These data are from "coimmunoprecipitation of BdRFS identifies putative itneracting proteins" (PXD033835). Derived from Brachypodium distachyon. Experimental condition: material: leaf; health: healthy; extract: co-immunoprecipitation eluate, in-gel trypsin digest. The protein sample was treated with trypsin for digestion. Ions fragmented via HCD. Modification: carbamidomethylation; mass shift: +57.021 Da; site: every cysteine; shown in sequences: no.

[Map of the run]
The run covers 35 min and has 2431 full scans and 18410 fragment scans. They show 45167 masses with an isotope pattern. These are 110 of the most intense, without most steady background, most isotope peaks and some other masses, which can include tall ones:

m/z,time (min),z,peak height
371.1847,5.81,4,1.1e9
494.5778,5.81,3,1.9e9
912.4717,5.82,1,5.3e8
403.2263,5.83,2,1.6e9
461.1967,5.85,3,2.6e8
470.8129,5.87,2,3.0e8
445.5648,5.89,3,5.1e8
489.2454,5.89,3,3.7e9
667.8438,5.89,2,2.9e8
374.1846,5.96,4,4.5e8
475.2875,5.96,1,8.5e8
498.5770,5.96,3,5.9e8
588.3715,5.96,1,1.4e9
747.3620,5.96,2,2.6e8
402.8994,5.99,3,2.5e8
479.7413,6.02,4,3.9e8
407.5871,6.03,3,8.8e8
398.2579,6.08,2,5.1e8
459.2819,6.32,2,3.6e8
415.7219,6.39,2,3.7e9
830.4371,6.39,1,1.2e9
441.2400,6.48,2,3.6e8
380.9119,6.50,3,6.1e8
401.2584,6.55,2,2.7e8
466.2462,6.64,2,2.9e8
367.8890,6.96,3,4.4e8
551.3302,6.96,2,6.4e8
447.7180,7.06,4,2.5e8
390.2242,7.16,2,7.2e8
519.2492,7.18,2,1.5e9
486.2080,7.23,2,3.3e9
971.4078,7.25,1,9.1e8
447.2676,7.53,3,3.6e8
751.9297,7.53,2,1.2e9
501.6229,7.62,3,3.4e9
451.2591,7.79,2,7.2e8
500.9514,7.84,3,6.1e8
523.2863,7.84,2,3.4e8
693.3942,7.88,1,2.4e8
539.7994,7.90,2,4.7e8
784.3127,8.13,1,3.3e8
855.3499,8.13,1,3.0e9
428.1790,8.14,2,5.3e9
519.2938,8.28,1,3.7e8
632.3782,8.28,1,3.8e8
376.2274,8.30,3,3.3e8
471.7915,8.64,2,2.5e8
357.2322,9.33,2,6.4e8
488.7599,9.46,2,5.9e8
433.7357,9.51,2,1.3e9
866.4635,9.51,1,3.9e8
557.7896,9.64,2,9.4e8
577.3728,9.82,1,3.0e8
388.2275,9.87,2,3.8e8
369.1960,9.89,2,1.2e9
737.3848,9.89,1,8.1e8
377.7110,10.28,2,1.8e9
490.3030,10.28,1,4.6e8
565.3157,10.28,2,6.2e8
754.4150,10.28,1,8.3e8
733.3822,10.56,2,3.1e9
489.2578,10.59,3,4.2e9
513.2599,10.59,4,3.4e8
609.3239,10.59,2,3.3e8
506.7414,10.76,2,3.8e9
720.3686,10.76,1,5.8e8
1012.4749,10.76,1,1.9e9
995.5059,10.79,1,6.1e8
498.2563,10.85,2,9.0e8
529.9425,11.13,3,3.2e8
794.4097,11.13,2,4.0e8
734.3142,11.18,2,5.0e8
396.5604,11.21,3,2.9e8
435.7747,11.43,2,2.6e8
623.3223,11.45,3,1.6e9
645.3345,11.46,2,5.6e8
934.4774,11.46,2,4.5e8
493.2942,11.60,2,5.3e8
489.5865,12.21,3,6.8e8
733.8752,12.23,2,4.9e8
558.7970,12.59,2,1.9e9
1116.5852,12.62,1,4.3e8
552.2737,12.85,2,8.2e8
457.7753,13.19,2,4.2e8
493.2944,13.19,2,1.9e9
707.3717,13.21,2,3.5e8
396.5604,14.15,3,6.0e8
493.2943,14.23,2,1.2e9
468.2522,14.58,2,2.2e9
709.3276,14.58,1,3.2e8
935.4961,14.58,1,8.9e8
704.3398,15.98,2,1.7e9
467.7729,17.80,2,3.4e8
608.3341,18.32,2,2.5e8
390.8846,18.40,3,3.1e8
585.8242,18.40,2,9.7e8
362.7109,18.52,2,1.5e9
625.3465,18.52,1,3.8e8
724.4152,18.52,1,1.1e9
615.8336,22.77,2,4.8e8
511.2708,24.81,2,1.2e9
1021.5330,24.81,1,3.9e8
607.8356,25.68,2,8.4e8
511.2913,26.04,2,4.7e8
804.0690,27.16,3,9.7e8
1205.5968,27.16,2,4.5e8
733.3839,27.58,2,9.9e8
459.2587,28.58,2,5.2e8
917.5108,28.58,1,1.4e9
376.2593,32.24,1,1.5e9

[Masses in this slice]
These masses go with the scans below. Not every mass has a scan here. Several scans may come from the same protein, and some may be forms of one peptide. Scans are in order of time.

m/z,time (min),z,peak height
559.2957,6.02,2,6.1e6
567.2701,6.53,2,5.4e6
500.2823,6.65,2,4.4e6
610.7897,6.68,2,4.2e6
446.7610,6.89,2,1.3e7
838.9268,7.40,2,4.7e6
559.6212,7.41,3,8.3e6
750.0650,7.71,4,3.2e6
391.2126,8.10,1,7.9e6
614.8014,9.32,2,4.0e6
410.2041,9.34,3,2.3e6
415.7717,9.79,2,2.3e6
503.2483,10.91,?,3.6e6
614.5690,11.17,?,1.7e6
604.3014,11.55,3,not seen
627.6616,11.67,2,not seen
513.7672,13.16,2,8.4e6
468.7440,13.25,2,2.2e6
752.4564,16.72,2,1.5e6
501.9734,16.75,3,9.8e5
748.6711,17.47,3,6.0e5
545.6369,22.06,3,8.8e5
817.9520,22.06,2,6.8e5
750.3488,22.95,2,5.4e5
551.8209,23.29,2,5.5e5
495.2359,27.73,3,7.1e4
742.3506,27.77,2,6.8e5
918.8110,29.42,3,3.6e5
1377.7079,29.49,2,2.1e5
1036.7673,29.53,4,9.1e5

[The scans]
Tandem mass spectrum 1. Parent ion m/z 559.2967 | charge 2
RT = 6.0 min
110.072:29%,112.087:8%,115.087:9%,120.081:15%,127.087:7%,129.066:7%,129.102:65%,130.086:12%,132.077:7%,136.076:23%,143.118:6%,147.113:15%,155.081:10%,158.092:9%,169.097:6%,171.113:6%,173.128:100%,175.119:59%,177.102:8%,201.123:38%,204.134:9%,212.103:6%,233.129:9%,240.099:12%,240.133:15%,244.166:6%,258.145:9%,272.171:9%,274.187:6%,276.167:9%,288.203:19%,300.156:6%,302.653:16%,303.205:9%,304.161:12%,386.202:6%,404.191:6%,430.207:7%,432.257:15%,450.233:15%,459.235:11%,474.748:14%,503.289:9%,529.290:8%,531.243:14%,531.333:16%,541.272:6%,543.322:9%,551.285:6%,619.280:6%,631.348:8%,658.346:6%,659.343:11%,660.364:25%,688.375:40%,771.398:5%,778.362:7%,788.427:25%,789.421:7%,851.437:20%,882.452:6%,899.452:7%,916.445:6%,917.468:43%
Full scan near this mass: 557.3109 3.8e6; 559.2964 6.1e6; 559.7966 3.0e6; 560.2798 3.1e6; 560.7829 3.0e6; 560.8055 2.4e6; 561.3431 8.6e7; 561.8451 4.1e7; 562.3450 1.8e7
Interpreted peaks: y1 +R = 175.119; y2 +E = 304.161; y3 +K = 432.257; y5 +EV = 660.364; y6 +Q = 788.427; y7 +E = 917.468; y7 2+ = 459.235; b2 +SL = 201.123; y1-NH3 = 158.092; y6-NH3 = 771.398; y6-NH3 2+ = 386.202; y7-H2O = 899.452; y7-H2O 2+ = 450.233; a2 = 173.128; internal KE-H2O = 240.133; internal KE = 258.145; imm. R-NH3 = 112.087
Suggested sequence: SLEQEVKER
Match confidence: 0.99
Other possibilities: none in contention
Source protein: Tr-type G domain-containing protein (BRADI_3g10530v3, A0A2K2CWE5)

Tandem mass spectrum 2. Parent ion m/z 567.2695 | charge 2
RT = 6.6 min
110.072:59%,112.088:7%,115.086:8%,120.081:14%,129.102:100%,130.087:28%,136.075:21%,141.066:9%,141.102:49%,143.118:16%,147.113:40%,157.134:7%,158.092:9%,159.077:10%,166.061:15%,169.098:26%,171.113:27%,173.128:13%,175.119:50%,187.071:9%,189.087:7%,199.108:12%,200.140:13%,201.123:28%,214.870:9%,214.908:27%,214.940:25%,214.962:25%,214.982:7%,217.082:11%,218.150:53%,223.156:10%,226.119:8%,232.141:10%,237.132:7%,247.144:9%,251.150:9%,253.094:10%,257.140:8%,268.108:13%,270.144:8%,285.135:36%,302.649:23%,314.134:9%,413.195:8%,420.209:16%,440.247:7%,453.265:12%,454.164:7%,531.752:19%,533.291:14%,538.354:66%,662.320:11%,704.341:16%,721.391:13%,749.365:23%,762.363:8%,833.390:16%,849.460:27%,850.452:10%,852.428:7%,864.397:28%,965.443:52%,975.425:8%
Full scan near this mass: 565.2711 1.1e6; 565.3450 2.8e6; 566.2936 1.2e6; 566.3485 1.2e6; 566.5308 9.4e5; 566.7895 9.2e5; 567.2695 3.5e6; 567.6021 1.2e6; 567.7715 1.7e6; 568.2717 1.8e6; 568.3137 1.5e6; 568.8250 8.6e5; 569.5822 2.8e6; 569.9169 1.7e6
Interpreted peaks: y1 +K = 147.113; y2 +A = 218.150; y4 +SD = 420.209; y5 +L = 533.291; y7 +SE = 749.365; y8 +D = 864.397; y9 +T = 965.443; y10 2+ +P = 531.752; b2 +AP = 169.098; b3 +T = 270.144; y1-H2O = 129.102; y1-NH3 = 130.087; y2-H2O = 200.140; y2-NH3 = 201.123; a2 = 141.102; internal PTD = 314.134
Suggested sequence: APTDSELSDAK
Match confidence: 0.99
Other possibilities: none in contention
Source protein: MGS-like domain-containing protein (LOC100832978, A0A2K2CXY7)

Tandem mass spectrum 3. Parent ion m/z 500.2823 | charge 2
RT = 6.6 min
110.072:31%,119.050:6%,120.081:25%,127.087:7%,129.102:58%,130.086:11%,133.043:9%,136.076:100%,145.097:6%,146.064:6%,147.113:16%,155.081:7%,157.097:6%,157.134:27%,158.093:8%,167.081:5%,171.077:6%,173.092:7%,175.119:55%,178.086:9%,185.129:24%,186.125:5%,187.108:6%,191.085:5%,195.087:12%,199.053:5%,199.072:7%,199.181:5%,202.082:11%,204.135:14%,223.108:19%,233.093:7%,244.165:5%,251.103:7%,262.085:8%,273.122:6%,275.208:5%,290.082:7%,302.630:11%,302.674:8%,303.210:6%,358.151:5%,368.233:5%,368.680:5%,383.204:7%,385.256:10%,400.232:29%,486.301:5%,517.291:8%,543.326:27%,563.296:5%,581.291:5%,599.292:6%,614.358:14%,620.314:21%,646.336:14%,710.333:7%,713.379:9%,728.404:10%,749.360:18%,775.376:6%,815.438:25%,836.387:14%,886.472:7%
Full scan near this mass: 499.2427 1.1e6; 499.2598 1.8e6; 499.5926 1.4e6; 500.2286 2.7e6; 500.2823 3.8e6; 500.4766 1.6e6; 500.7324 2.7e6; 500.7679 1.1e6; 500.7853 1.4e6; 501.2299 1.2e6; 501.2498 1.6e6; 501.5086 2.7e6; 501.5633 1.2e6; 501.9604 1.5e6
Interpreted peaks: y1 +R = 175.119; y3 +PL = 385.256; y4 +T = 486.301; y5 +G = 543.326; y6 +A = 614.358; y7 +N = 728.404; y8 +S = 815.438; y9 +A = 886.472; b2 +LA = 185.129; y1-NH3 = 158.093; y3-NH3 = 368.233; a2 = 157.134; a3 = 244.165; internal ASN = 273.122
Suggested sequence: LASNAGTPLR
Match confidence: 0.99
Other possibilities: none in contention
Source protein: glucan endo-1,3-beta-D-glucosidase (LOC100843404, I1GPU7)

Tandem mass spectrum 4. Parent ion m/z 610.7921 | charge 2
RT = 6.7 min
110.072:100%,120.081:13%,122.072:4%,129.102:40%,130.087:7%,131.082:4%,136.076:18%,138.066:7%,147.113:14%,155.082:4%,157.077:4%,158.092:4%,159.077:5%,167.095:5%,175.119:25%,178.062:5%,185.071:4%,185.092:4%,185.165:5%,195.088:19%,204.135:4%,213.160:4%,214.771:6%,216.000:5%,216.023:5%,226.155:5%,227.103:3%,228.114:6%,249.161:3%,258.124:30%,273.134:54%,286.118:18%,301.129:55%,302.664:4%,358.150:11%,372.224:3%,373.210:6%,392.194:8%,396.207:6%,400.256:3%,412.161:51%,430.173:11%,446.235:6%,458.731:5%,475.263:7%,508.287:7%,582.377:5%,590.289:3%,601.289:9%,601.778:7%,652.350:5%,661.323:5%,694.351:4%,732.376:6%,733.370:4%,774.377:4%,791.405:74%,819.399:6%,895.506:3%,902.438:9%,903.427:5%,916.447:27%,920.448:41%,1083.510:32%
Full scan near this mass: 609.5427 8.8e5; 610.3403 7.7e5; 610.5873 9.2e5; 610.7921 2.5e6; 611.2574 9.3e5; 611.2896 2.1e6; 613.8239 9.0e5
Interpreted peaks: y1 +R = 175.119; y4 +YVA = 508.287; y6 +GE = 694.351; y7 +P = 791.405; y7 2+ = 396.207; y8 +E = 920.448; y9 +Y = 1083.510; b2 +HY = 301.129; b3 +E = 430.173; y1-NH3 = 158.092; y7-NH3 = 774.377; y8-H2O = 902.438; y8-NH3 = 903.427; b3-H2O = 412.161; a2 = 273.134; prec-H2O 2+ = 601.778; internal PG = 155.082; internal EP = 227.103; imm. H = 110.072; imm. Y = 136.076
Suggested sequence: HYEPGEYVAR
Match confidence: 0.99
Other possibilities: none in contention
Source protein: acyl-CoA hydrolase (LOC100842302, I1J0H4)

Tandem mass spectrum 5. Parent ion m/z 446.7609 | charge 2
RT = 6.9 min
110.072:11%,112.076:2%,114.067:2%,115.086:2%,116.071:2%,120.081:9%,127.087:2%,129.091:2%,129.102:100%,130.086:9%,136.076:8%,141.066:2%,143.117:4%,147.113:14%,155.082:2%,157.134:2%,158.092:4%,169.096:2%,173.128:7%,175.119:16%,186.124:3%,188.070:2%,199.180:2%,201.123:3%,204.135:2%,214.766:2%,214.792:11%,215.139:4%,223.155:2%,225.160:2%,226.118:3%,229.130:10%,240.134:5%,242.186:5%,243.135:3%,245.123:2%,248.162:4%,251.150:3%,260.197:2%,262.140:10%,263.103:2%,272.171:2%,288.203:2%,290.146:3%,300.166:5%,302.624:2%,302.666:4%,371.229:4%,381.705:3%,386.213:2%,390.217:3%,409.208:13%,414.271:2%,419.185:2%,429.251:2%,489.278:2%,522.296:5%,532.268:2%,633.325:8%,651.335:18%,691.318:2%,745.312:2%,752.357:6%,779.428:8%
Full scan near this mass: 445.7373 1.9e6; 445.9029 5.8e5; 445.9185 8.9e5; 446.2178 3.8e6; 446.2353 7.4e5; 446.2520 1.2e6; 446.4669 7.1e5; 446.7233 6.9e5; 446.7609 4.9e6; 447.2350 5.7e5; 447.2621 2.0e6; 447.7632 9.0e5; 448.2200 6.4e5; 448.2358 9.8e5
Interpreted peaks: y1 +K = 147.113; y2 +D = 262.140; y3 +F = 409.208; y4 +I = 522.296; y5 +E = 651.335; y6 +K = 779.428; y6 2+ = 390.217; b2 +LK = 242.186; b3 +E = 371.229; y1-H2O = 129.102; y1-NH3 = 130.086; y5-H2O = 633.325; y6-NH3 2+ = 381.705; b2-NH3 = 225.160; imm. F = 120.081
Suggested sequence: LKEIFDK
Match confidence: 0.99
Other possibilities: none in contention
Source protein: VOC domain-containing protein (LOC100834312, I1HL59)

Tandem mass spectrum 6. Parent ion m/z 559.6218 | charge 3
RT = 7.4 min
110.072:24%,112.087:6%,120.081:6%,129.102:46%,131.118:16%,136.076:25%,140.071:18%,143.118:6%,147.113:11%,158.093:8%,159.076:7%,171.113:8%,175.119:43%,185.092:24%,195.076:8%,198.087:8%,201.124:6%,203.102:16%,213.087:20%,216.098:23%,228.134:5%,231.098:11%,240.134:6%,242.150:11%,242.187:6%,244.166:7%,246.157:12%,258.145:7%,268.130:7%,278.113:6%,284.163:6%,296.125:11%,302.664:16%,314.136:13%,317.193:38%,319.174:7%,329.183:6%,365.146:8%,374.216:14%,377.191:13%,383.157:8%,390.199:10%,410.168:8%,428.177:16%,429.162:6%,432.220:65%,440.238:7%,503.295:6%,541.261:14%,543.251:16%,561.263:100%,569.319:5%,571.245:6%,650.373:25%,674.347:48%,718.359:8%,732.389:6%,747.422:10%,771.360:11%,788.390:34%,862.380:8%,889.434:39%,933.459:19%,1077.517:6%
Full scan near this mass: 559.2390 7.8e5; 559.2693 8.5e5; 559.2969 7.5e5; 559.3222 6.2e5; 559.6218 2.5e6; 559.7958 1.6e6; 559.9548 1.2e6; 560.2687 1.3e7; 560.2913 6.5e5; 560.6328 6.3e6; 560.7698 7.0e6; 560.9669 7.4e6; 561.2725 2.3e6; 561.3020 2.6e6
Interpreted peaks: y1 +R = 175.119; y3 +GS = 319.174; y5 +AI = 503.295; y10 = 1077.517; y14 2+ = 718.359; b2 +LQ = 242.150; b3 +S = 329.183; y1-NH3 = 158.093; imm. R-NH3 = 112.087
Suggested sequence: LQSAVTSKEDDAIGSR
Match confidence: 0.90
Other possibilities: none in contention
Source protein: Uncharacterized protein (LOC100824324, I1H4F7)

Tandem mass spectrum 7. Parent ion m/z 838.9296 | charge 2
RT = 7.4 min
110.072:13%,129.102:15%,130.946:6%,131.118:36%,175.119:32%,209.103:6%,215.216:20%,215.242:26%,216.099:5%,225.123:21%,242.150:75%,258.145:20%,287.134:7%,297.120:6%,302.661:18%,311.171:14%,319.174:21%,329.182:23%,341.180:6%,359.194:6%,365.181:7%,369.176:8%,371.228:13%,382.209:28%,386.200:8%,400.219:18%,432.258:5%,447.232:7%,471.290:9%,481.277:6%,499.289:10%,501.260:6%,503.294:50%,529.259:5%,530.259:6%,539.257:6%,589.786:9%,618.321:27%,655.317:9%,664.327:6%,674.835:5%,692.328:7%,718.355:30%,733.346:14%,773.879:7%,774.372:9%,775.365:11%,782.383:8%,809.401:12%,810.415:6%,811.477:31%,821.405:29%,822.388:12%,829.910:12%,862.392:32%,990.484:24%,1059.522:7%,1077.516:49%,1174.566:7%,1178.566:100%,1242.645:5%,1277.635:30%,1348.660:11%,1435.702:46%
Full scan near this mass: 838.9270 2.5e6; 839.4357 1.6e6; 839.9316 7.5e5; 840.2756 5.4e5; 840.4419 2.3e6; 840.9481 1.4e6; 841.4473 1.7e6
Same neutral mass as scan 6, in a different charge state and at about the same time. The peaks in common include scan 6's b2, b3, y1, y3, y5, y10 and y14 2+.
Interpreted peaks: y1 +R = 175.119; y3 +GS = 319.174; y4 +I = 432.258; y5 +A = 503.294; y6 +D = 618.321; y7 +D = 733.346; y8 +E = 862.392; y9 +K = 990.484; y10 +S = 1077.516; y10 2+ = 539.257; y11 +T = 1178.566; y11 2+ = 589.786; y12 +V = 1277.635; y13 +A = 1348.660; y13 2+ = 674.835; y14 +S = 1435.702; y14 2+ = 718.355; y15 2+ +Q = 782.383; b2 +LQ = 242.150; b3 +S = 329.182; b4 +A = 400.219; b5 +V = 499.289; b10 = 1059.522; b11 +D = 1174.566; b2-NH3 = 225.123; b3-H2O = 311.171; b4-H2O = 382.209; b5-H2O = 481.277; a5 = 471.290; internal QS = 216.099; internal KE = 258.145; internal QSA = 287.134; internal SAVT = 359.194
Suggested sequence: LQSAVTSKEDDAIGSR
Match confidence: 0.99
Other possibilities: none in contention
Source protein: Uncharacterized protein (LOC100824324, I1H4F7)

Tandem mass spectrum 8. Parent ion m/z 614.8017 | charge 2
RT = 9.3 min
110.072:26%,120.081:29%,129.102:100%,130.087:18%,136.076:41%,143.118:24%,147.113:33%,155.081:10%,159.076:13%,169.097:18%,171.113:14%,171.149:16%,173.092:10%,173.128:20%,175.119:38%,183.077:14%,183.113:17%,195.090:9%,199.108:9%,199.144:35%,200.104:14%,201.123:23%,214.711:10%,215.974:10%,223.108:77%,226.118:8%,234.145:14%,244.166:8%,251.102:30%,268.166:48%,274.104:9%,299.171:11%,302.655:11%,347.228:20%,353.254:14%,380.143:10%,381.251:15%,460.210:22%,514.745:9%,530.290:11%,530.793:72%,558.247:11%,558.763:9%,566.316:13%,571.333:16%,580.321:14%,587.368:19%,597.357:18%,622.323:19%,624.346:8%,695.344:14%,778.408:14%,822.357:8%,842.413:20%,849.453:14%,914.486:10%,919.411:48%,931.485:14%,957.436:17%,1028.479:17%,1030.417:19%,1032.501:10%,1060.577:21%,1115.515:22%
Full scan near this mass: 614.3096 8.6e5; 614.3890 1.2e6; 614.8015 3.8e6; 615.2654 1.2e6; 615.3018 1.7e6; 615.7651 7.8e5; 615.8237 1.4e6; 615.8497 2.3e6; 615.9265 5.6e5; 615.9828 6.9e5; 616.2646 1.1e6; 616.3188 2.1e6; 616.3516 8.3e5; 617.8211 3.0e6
Interpreted peaks: y1 +K = 147.113; y4 +NYR = 580.321; y5 +D = 695.344; y6 +F = 842.413; y7 +D = 957.436; y8 +A = 1028.479; y8 2+ = 514.745; y9 +S = 1115.515; b2 +IS = 201.123; y1-H2O = 129.102; y1-NH3 = 130.087; b2-H2O = 183.113; a2 = 173.128; a3 = 244.166; internal SAD = 274.104; imm. F = 120.081; imm. Y = 136.076
Suggested sequence: ISADFDNYRK
Match confidence: 0.99
Other possibilities: none in contention
Source protein: GrpE protein homolog (LOC100822460, I1IBH9)

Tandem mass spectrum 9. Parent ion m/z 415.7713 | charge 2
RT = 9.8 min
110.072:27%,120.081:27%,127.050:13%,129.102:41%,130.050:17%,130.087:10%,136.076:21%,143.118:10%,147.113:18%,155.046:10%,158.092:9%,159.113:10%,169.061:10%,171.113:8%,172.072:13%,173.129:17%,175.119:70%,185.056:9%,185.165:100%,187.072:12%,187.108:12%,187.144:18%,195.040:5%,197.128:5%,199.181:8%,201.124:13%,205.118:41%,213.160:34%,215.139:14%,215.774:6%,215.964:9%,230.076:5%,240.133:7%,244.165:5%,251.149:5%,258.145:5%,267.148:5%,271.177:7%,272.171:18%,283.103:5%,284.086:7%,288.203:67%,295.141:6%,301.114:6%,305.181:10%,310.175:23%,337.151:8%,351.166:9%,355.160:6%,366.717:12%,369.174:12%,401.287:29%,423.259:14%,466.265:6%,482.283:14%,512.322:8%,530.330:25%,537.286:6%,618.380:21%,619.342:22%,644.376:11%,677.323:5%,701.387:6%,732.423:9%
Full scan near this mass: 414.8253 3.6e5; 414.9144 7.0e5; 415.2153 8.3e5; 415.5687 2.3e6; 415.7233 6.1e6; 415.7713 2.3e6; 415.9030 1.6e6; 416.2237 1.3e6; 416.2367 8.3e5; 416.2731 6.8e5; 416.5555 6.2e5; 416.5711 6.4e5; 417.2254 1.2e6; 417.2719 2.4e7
Interpreted peaks: none
Suggested sequence: unidentified

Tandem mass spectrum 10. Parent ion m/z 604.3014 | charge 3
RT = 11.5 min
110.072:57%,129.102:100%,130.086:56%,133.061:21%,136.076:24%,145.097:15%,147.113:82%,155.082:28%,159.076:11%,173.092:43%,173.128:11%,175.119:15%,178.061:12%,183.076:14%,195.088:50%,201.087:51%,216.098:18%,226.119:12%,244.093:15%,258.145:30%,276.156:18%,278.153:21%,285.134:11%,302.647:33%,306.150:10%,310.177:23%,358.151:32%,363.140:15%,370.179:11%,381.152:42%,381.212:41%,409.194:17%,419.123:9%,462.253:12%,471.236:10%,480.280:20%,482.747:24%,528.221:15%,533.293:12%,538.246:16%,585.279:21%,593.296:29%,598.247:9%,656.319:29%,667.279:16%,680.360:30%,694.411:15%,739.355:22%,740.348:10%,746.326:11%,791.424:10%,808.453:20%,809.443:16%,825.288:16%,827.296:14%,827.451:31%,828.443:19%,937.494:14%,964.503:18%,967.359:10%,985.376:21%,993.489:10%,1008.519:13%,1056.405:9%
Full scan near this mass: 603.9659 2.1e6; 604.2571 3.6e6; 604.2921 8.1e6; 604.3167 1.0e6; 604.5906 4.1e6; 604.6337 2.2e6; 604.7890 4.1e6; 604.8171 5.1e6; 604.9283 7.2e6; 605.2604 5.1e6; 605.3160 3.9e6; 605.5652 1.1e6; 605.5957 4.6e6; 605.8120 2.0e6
Interpreted peaks: none
Suggested sequence: not identified
Some peaks fit a peptide that may have been co-isolated: GHYLNATAGTCEEMMK (3+, m/z 604.93): y1 = 147.113; b2 = 195.088; y2 = 278.153; b3 = 358.151; y3 = 409.194; b4 = 471.236; b5 = 585.279; b6 = 656.319; y5 = 667.279; y8 = 985.376

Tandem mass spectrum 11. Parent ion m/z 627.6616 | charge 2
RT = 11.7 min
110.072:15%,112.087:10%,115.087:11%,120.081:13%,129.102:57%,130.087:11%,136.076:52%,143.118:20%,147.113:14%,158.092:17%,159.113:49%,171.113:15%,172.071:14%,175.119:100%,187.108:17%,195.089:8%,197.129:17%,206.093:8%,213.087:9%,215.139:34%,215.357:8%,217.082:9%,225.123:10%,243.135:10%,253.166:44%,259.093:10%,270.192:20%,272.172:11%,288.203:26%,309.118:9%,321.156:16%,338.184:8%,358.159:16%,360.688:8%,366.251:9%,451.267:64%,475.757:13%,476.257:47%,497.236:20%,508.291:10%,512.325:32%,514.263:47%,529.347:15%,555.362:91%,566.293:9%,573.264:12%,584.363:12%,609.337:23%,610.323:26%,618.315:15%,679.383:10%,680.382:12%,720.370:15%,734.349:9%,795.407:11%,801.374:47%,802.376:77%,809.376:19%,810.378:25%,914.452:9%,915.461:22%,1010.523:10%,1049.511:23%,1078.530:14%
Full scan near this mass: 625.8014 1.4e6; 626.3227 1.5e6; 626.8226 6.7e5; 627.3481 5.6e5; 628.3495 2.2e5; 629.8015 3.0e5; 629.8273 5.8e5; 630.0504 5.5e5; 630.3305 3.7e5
Interpreted peaks: none
Suggested sequence: unidentified

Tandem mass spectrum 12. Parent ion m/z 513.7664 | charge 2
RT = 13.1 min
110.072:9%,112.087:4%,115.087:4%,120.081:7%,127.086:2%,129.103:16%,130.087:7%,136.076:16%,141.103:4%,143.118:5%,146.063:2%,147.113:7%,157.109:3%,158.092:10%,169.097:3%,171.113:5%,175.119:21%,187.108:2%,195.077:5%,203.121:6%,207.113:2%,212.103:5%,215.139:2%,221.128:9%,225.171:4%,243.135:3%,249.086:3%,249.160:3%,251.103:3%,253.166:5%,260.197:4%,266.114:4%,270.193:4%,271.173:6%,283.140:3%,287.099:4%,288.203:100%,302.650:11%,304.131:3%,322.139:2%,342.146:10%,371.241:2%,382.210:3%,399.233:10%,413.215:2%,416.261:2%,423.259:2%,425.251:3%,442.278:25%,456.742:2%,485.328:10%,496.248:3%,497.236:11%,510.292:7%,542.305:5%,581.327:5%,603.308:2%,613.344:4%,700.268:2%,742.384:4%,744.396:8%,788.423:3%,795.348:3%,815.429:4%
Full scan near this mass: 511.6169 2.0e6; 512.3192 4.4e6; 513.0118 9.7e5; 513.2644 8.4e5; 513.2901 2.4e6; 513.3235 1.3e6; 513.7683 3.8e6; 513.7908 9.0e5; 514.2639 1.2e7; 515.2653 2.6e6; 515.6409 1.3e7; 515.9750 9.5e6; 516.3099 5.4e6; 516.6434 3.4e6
Interpreted peaks: y1 +K = 147.113; y2 +I = 260.197; y3 +Y = 423.259; y4 +S = 510.292; y5 +A = 581.327; y6 +Y = 744.396; y7 +A = 815.429; y8 2+ +P = 456.742; b2 +NP = 212.103; b3 +A = 283.140; y1-H2O = 129.103; y1-NH3 = 130.087; b2-NH3 = 195.077; b3-NH3 = 266.114; imm. Y = 136.076
Suggested sequence: NPAYASYIK
Match confidence: 0.99
Other possibilities: none in contention
Source protein: Bifunctional inhibitor/plant lipid transfer protein/seed storage helical domain-containing protein (LOC106866324, I1I580)

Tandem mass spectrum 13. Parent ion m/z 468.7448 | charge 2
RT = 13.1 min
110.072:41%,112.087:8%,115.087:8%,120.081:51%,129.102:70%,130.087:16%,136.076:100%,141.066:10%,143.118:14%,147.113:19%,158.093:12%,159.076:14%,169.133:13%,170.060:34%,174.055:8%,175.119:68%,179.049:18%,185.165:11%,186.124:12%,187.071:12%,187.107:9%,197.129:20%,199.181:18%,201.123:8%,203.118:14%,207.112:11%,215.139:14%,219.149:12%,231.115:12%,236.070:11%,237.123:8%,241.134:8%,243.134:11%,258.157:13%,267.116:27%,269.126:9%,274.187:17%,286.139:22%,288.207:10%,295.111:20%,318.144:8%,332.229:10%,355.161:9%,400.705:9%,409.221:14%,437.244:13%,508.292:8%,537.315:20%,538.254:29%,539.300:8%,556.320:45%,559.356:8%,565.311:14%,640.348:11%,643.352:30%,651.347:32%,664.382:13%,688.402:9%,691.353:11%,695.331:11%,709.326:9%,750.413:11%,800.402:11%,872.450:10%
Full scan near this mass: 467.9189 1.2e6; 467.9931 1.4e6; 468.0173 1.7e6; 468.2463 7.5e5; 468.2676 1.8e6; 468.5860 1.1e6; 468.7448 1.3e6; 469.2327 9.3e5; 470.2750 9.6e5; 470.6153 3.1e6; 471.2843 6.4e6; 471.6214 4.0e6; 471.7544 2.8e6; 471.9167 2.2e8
Interpreted peaks: y1 +R = 175.119; y3 +AY = 409.221; y5 +LE = 651.347; y6 +V = 750.413; b2 +AD = 187.071; b3 +V = 286.139; y1-NH3 = 158.093; a2 = 159.076; imm. R-NH3 = 112.087; imm. Y = 136.076
Suggested sequence: ADVLEAYR
Match confidence: 0.95
Other possibilities: none in contention
Source protein: MGS-like domain-containing protein (LOC100832978, A0A2K2CXY7)

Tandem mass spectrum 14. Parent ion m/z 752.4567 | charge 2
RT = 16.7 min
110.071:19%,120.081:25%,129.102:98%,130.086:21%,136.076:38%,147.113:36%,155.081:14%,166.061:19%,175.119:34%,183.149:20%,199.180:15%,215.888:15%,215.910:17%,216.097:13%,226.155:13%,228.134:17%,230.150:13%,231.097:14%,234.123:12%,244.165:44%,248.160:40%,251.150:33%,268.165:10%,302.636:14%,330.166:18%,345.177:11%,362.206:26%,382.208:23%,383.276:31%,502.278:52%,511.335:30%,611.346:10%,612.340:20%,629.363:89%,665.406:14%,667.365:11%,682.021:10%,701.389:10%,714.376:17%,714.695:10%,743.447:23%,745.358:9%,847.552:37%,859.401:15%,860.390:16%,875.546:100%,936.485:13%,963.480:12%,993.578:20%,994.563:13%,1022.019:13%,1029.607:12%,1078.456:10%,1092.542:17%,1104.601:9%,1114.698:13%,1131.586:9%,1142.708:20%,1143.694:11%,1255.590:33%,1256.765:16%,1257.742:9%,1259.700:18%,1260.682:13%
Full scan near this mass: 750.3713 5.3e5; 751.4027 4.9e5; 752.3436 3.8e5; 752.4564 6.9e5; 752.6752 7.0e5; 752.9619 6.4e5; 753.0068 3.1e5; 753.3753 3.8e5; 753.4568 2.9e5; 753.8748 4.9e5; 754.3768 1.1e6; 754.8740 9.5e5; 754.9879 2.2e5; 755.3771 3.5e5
Interpreted peaks: y1 +K = 147.113; y2 +T = 248.160; y3 +N = 362.206; y6 +PGL = 629.363; y10 = 993.578; b3 +ILR = 383.276; b4 +Q = 511.335; b6 +PG = 665.406; b8 +PL = 875.546; b10 +PG = 1029.607; b11 +L = 1142.708; b12 +N = 1256.765; y1-H2O = 129.102; y1-NH3 = 130.086; y2-H2O = 230.150; y3-NH3 = 345.177; y6-H2O = 611.346; y6-NH3 = 612.340; y11-NH3 = 1104.601; a2 = 199.180; a8 = 847.552; prec-H2O 2+ = 743.447; internal PG = 155.081; internal NT = 216.097; internal LN = 228.134; internal GPL = 268.165; internal PGLN = 382.208
Suggested sequence: ILRQPGPLPGLNTK
Match confidence: 0.99
Other possibilities: none in contention
Source protein: lactoylglutathione lyase (LOC100838011, I1I0X2)

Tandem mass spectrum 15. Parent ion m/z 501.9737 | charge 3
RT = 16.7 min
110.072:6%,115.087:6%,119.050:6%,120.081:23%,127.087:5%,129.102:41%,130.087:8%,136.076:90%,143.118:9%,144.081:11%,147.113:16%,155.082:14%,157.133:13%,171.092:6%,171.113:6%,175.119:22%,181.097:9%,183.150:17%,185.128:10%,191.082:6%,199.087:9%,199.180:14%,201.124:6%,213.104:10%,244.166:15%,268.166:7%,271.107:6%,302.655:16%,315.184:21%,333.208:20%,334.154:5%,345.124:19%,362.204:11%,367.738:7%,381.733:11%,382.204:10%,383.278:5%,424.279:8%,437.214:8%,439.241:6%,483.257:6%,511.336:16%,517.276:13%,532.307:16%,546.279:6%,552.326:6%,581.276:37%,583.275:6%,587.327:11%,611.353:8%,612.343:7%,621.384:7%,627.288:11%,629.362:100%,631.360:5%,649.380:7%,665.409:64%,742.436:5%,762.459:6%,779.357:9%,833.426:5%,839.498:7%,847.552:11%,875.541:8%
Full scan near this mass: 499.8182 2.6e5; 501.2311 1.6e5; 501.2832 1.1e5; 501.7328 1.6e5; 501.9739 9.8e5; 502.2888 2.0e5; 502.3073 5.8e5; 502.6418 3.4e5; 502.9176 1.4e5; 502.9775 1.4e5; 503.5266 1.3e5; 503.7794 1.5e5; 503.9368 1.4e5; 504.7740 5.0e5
The same neutral mass as scan 14, in a different charge state and at about the same time. Recurring here: that scan's b3, b4, b6, b8, y1, y3 and y6.
Interpreted peaks: y1 +K = 147.113; y3 +NT = 362.204; y5 +GL = 532.307; y6 +P = 629.362; y6 2+ = 315.184; y7 +L = 742.436; y8 +P = 839.498; b3 +ILR = 383.278; b4 +Q = 511.336; b6 +PG = 665.409; b6 2+ = 333.208; b7 +P = 762.459; b7 2+ = 381.733; b8 +L = 875.541; y1-H2O = 129.102; y1-NH3 = 130.087; y6-H2O = 611.353; y6-NH3 = 612.343; a2 = 199.180; a8 = 847.552; internal GPL = 268.166; internal RQPG = 439.241; internal PGLNT = 483.257
Suggested sequence: ILRQPGPLPGLNTK
Match confidence: 0.99
Other possibilities: none in contention
Source protein: lactoylglutathione lyase (LOC100838011, I1I0X2)

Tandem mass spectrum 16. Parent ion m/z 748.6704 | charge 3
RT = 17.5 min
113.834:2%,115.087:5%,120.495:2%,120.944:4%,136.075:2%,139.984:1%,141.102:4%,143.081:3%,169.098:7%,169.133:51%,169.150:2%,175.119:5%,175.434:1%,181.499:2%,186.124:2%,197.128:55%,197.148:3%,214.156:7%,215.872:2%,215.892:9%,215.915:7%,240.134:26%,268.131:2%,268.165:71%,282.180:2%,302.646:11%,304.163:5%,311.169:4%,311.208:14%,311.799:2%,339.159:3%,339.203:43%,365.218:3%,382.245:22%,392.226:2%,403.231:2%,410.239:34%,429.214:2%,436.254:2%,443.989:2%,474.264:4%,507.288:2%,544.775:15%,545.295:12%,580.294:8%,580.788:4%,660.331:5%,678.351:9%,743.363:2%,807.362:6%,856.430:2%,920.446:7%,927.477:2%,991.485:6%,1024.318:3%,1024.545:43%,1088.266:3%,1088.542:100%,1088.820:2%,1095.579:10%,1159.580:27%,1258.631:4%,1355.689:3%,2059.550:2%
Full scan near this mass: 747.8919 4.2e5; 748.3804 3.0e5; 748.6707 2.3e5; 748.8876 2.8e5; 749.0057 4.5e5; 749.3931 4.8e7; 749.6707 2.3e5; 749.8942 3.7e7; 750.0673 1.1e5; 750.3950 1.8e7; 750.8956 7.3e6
Interpreted peaks: none
Suggested sequence: no peptide assigned

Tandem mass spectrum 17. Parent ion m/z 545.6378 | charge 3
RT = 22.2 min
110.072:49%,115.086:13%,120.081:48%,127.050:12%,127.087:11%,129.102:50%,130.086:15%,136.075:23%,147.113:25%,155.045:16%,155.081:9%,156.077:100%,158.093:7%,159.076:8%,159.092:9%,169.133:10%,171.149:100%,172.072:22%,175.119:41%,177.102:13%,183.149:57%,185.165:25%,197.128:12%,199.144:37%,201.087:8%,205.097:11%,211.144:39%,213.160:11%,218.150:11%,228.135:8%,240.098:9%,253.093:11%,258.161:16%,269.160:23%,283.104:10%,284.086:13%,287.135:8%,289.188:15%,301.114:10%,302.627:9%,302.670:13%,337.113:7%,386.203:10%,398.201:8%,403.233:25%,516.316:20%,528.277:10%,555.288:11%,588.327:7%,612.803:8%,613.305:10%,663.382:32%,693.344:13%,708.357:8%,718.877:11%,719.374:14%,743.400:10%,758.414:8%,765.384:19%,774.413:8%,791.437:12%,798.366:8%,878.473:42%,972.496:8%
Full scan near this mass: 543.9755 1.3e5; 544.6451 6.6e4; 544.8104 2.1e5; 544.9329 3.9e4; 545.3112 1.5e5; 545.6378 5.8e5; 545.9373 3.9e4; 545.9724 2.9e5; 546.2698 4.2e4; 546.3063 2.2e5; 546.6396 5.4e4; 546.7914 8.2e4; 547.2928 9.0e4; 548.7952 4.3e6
Interpreted peaks: y1 +H = 156.077; y2 +L = 269.160; y3 +E = 398.201; y9 2+ = 555.288; y10 2+ +D = 612.803; y12 2+ +LV = 718.877; b2 +VV = 199.144; b6 = 663.382; a2 = 171.149; imm. H = 110.072; imm. F = 120.081; y10 2+ isotope = 613.305; y12 2+ isotope = 719.374
Suggested sequence: VVLVDHADFLKELH
Match confidence: 0.99
Other possibilities: none in contention
Source protein: lactoylglutathione lyase (LOC100838011, I1I0X2)

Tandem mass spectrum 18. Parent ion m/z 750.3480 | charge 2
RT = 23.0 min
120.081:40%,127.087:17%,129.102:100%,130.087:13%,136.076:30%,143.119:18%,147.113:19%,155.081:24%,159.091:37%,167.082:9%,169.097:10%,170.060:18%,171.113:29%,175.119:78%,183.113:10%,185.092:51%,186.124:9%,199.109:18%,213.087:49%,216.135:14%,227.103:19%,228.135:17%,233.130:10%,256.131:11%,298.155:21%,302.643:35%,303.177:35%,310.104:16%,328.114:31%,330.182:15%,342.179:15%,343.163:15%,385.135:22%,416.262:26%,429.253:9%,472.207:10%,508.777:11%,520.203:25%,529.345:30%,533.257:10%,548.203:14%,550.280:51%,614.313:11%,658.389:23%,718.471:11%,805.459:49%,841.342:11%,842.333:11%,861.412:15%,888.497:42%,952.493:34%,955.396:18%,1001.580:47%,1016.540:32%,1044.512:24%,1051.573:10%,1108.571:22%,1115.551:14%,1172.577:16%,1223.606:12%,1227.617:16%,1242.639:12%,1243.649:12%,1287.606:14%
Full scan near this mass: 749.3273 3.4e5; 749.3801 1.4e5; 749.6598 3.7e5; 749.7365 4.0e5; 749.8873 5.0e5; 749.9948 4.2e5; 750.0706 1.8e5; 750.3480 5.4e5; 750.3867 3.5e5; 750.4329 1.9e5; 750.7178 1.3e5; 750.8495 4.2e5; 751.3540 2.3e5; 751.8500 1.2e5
Interpreted peaks: y1 +R = 175.119; y2 +Q = 303.177; y3 +I = 416.262; y4 +L = 529.345; y5 +E = 658.389; y6 +F = 805.459; y7 +M(ox) = 952.493; y8 +Y = 1115.551; y9 +G = 1172.577; y10 +D = 1287.606; b2 +DP = 213.087; b3 +D = 328.114; b4 +G = 385.135; b5 +Y = 548.203; y7-CH4SO = 888.497; y10-CH4SO = 1223.606; b3-H2O = 310.104; a2 = 185.092; a5 = 520.203; imm. F = 120.081; imm. Y = 136.076
Suggested sequence: DPDGYM(ox)FELIQR
Match confidence: 0.99
Other possibilities: none in contention
Source protein: lactoylglutathione lyase (LOC100838011, I1I0X2)

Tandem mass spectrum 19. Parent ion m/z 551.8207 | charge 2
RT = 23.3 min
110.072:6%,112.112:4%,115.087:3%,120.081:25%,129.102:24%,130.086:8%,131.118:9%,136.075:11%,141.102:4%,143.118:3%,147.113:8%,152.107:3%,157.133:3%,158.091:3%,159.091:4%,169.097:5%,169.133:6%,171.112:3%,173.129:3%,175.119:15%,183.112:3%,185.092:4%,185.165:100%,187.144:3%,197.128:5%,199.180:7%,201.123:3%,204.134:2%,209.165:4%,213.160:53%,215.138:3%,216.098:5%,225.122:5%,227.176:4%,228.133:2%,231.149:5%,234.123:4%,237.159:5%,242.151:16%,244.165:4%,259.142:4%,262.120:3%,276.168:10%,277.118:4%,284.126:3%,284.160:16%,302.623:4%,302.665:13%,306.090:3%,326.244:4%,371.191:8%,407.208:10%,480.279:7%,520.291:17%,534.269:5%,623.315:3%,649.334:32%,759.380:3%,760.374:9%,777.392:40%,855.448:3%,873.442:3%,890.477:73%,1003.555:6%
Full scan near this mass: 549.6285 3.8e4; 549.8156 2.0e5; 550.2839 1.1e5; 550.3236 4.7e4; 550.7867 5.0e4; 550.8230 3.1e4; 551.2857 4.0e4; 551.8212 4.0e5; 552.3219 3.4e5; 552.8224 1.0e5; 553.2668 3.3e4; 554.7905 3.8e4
Interpreted peaks: y1 +R = 175.119; y2 +T = 276.168; y3 +M = 407.208; y4 +L = 520.291; y5 +E = 649.334; y6 +Q = 777.392; y7 +L = 890.477; y8 +I = 1003.555; b2 +VI = 213.160; b3 +L = 326.244; y1-NH3 = 158.091; y2-NH3 = 259.142; y6-H2O = 759.380; y7-NH3 = 873.442; a2 = 185.165; internal IL-CO = 199.180; internal IL = 227.176; internal LQ = 242.151; internal LQE = 371.191
Suggested sequence: VILQELMTR
Match confidence: 0.99
Other possibilities: none in contention
Source protein: Uncharacterized protein (LOC100824324, I1H4F7)

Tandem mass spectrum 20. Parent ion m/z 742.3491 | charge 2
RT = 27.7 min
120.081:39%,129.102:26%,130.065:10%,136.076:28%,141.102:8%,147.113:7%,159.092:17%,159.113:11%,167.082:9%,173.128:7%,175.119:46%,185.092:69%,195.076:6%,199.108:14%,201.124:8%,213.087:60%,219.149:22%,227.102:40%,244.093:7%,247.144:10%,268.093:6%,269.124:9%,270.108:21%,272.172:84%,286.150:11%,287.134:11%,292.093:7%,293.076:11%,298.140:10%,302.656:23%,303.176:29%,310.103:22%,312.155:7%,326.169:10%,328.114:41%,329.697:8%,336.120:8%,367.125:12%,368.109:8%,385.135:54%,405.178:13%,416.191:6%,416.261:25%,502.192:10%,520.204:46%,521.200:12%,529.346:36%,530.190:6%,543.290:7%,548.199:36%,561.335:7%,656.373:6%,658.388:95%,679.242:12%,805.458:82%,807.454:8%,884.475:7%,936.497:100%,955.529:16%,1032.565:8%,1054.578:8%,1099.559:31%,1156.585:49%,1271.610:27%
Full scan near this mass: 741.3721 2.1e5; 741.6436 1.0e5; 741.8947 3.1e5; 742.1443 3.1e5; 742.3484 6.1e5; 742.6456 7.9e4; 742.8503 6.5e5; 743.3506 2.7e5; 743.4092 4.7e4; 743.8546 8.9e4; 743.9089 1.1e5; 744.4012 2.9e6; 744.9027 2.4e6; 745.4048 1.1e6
Relative to scan 18, this peptide measures about 16.00 Da lighter. Shared peaks include that scan's b4, b5, y1, y2, y3, y4, y5 and y6. Shifted by that mass: that scan's y7 to 936.497, y8 to 1099.559, y9 to 1156.585, y10 to 1271.610.
Interpreted peaks: y1 +R = 175.119; y2 +Q = 303.176; y3 +I = 416.261; y4 +L = 529.346; y5 +E = 658.388; y6 +F = 805.458; y7 +M = 936.497; y8 +Y = 1099.559; y9 +G = 1156.585; y10 +D = 1271.610; b2 +DP = 213.087; b3 +D = 328.114; b4 +G = 385.135; b5 +Y = 548.199; b6 +M = 679.242; y2-NH3 = 286.150; b2-H2O = 195.076; b3-H2O = 310.103; b4-H2O = 367.125; b5-H2O = 530.190; a2 = 185.092; a5 = 520.204; internal PDG = 270.108; internal DGY = 336.120; imm. F = 120.081; imm. Y = 136.076
Suggested sequence: DPDGYMFELIQR
Match confidence: 0.99
Other possibilities: none in contention
Source protein: lactoylglutathione lyase (LOC100838011, I1I0X2)

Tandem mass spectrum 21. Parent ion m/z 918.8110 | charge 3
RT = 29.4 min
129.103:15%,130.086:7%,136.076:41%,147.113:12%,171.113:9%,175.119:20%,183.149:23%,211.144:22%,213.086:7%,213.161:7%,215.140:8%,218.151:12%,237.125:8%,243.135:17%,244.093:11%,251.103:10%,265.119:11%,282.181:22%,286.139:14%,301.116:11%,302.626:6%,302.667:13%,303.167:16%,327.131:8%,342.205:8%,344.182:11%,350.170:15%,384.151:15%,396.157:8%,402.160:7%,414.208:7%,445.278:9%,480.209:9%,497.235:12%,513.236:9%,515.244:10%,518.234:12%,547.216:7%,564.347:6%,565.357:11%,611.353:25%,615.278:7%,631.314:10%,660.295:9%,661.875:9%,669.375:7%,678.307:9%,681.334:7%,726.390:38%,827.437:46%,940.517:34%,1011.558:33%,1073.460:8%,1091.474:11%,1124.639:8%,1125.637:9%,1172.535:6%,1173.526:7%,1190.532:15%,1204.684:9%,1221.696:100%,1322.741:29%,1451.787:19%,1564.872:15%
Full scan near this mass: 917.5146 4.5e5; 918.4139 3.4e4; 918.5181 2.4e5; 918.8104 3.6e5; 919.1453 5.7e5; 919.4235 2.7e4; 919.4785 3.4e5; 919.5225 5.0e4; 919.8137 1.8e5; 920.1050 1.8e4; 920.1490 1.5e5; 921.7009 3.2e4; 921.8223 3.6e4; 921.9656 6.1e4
Interpreted peaks: y1 +K = 147.113; y2 +A = 218.151; y4 +NL = 445.278; y6 +SH = 669.375; y7 +G = 726.390; y8 +T = 827.437; y9 +L = 940.517; y10 +A = 1011.558; y11 +L = 1124.639; y12 +P = 1221.696; y12 2+ = 611.353; y13 +T = 1322.741; y13 2+ = 661.875; y14 +E = 1451.787; y15 +L = 1564.872; b2 +IG = 171.113; b3 +D = 286.139; b5 +QT = 515.244; b6 +Y = 678.307; b9 +YSY = 1091.474; b10 +V = 1190.532; y1-H2O = 129.103; y1-NH3 = 130.086; y12-NH3 = 1204.684; b5-H2O = 497.235; b6-H2O = 660.295; b9-H2O = 1073.460; b10-H2O = 1172.535; internal PL-CO = 183.149; internal PL = 211.144; internal VL = 213.161; internal LT = 215.140; internal TY-CO = 237.125; internal LE = 243.135; internal DQ = 244.093; internal YS = 251.103; internal TY = 265.119; internal PLA = 282.181; internal GDQ = 301.116; internal YY = 327.131; internal VLE = 342.205; internal LET = 344.182; internal SYV = 350.170; internal GDQT = 402.160; internal YSYV = 513.236; imm. Y = 136.076; y11 isotope = 1125.637
Suggested sequence: IGDQTYYSYVLETPLALTGSHNLAK
Match confidence: 0.99
Other possibilities: none in contention
Source protein: PsbP C-terminal domain-containing protein (LOC100845273, I1HSL2)

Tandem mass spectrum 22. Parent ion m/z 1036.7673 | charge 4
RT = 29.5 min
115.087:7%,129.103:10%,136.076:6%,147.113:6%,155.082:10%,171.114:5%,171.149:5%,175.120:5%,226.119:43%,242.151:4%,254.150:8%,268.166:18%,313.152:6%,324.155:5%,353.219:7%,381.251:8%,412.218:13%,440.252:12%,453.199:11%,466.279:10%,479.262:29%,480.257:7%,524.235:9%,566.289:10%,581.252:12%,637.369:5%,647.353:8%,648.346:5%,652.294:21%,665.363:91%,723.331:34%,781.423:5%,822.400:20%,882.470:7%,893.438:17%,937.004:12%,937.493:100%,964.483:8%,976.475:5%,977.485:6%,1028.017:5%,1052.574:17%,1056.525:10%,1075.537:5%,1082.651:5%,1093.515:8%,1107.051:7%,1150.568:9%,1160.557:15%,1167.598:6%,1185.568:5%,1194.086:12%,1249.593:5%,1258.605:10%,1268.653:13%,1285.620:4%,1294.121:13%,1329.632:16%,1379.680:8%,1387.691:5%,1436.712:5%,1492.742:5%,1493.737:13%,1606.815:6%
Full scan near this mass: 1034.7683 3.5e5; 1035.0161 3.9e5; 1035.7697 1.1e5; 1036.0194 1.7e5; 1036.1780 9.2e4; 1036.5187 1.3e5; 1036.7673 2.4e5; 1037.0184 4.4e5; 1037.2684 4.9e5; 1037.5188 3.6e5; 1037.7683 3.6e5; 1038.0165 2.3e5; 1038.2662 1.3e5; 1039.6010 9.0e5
Interpreted peaks: none
Suggested sequence: none found

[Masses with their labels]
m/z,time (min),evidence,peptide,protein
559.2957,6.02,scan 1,SLEQEVKER,Tr-type G domain-containing protein (A0A2K2CWE5)
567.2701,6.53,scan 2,APTDSELSDAK,MGS-like domain-containing protein (A0A2K2CXY7)
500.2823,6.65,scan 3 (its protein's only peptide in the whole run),LASNAGTPLR,"glucan endo-1,3-beta-D-glucosidase (I1GPU7) (rests on one peptide)"
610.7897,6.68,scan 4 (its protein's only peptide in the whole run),HYEPGEYVAR,acyl-CoA hydrolase (I1J0H4) (rests on one peptide)
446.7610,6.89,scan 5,LKEIFDK,VOC domain-containing protein (I1HL59)
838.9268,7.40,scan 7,LQSAVTSKEDDAIGSR,Uncharacterized protein (I1H4F7)
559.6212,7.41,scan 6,LQSAVTSKEDDAIGSR,Uncharacterized protein (I1H4F7)
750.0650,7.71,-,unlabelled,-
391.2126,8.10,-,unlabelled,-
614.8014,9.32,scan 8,ISADFDNYRK,GrpE protein homolog (I1IBH9)
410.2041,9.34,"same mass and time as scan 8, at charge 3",ISADFDNYRK,GrpE protein homolog (I1IBH9)
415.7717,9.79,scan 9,unlabelled,-
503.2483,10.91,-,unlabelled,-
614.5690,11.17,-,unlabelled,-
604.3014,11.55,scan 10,unlabelled,-
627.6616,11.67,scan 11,unlabelled,-
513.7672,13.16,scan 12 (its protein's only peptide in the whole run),NPAYASYIK,Bifunctional inhibitor/plant lipid transfer protein/seed storage helical domain-containing protein (I1I580) (rests on one peptide)
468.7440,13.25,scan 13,ADVLEAYR,MGS-like domain-containing protein (A0A2K2CXY7)
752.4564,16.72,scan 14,ILRQPGPLPGLNTK,lactoylglutathione lyase (I1I0X2)
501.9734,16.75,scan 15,ILRQPGPLPGLNTK,lactoylglutathione lyase (I1I0X2)
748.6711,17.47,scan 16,unlabelled,-
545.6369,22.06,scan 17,VVLVDHADFLKELH,lactoylglutathione lyase (I1I0X2)
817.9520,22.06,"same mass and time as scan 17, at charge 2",VVLVDHADFLKELH,lactoylglutathione lyase (I1I0X2)
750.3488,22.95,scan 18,DPDGYM(ox)FELIQR,lactoylglutathione lyase (I1I0X2)
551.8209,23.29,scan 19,VILQELMTR,Uncharacterized protein (I1H4F7)
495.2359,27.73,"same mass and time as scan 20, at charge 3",DPDGYMFELIQR,lactoylglutathione lyase (I1I0X2)
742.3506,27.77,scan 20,DPDGYMFELIQR,lactoylglutathione lyase (I1I0X2)
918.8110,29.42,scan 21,IGDQTYYSYVLETPLALTGSHNLAK,PsbP C-terminal domain-containing protein (I1HSL2)
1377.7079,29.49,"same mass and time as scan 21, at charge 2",IGDQTYYSYVLETPLALTGSHNLAK,PsbP C-terminal domain-containing protein (I1HSL2)
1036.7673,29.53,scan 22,unlabelled,-

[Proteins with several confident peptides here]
- Scans 2 and 13: 2 peptides of MGS-like domain-containing protein (LOC100832978, A0A2K2CXY7). These scans cover residues 397-404 and 515-525 of its 635 residues.
- Scans 6, 7 and 19: 2 peptides of Uncharacterized protein (LOC100824324, I1H4F7). These scans cover residues 202-217 and 223-231 of its 233 residues.
- Scans 14, 15, 17, 18 and 20: 3 peptides of lactoylglutathione lyase (LOC100838011, I1I0X2). These scans cover residues 138-149, 253-266 and 278-291 of its 291 residues.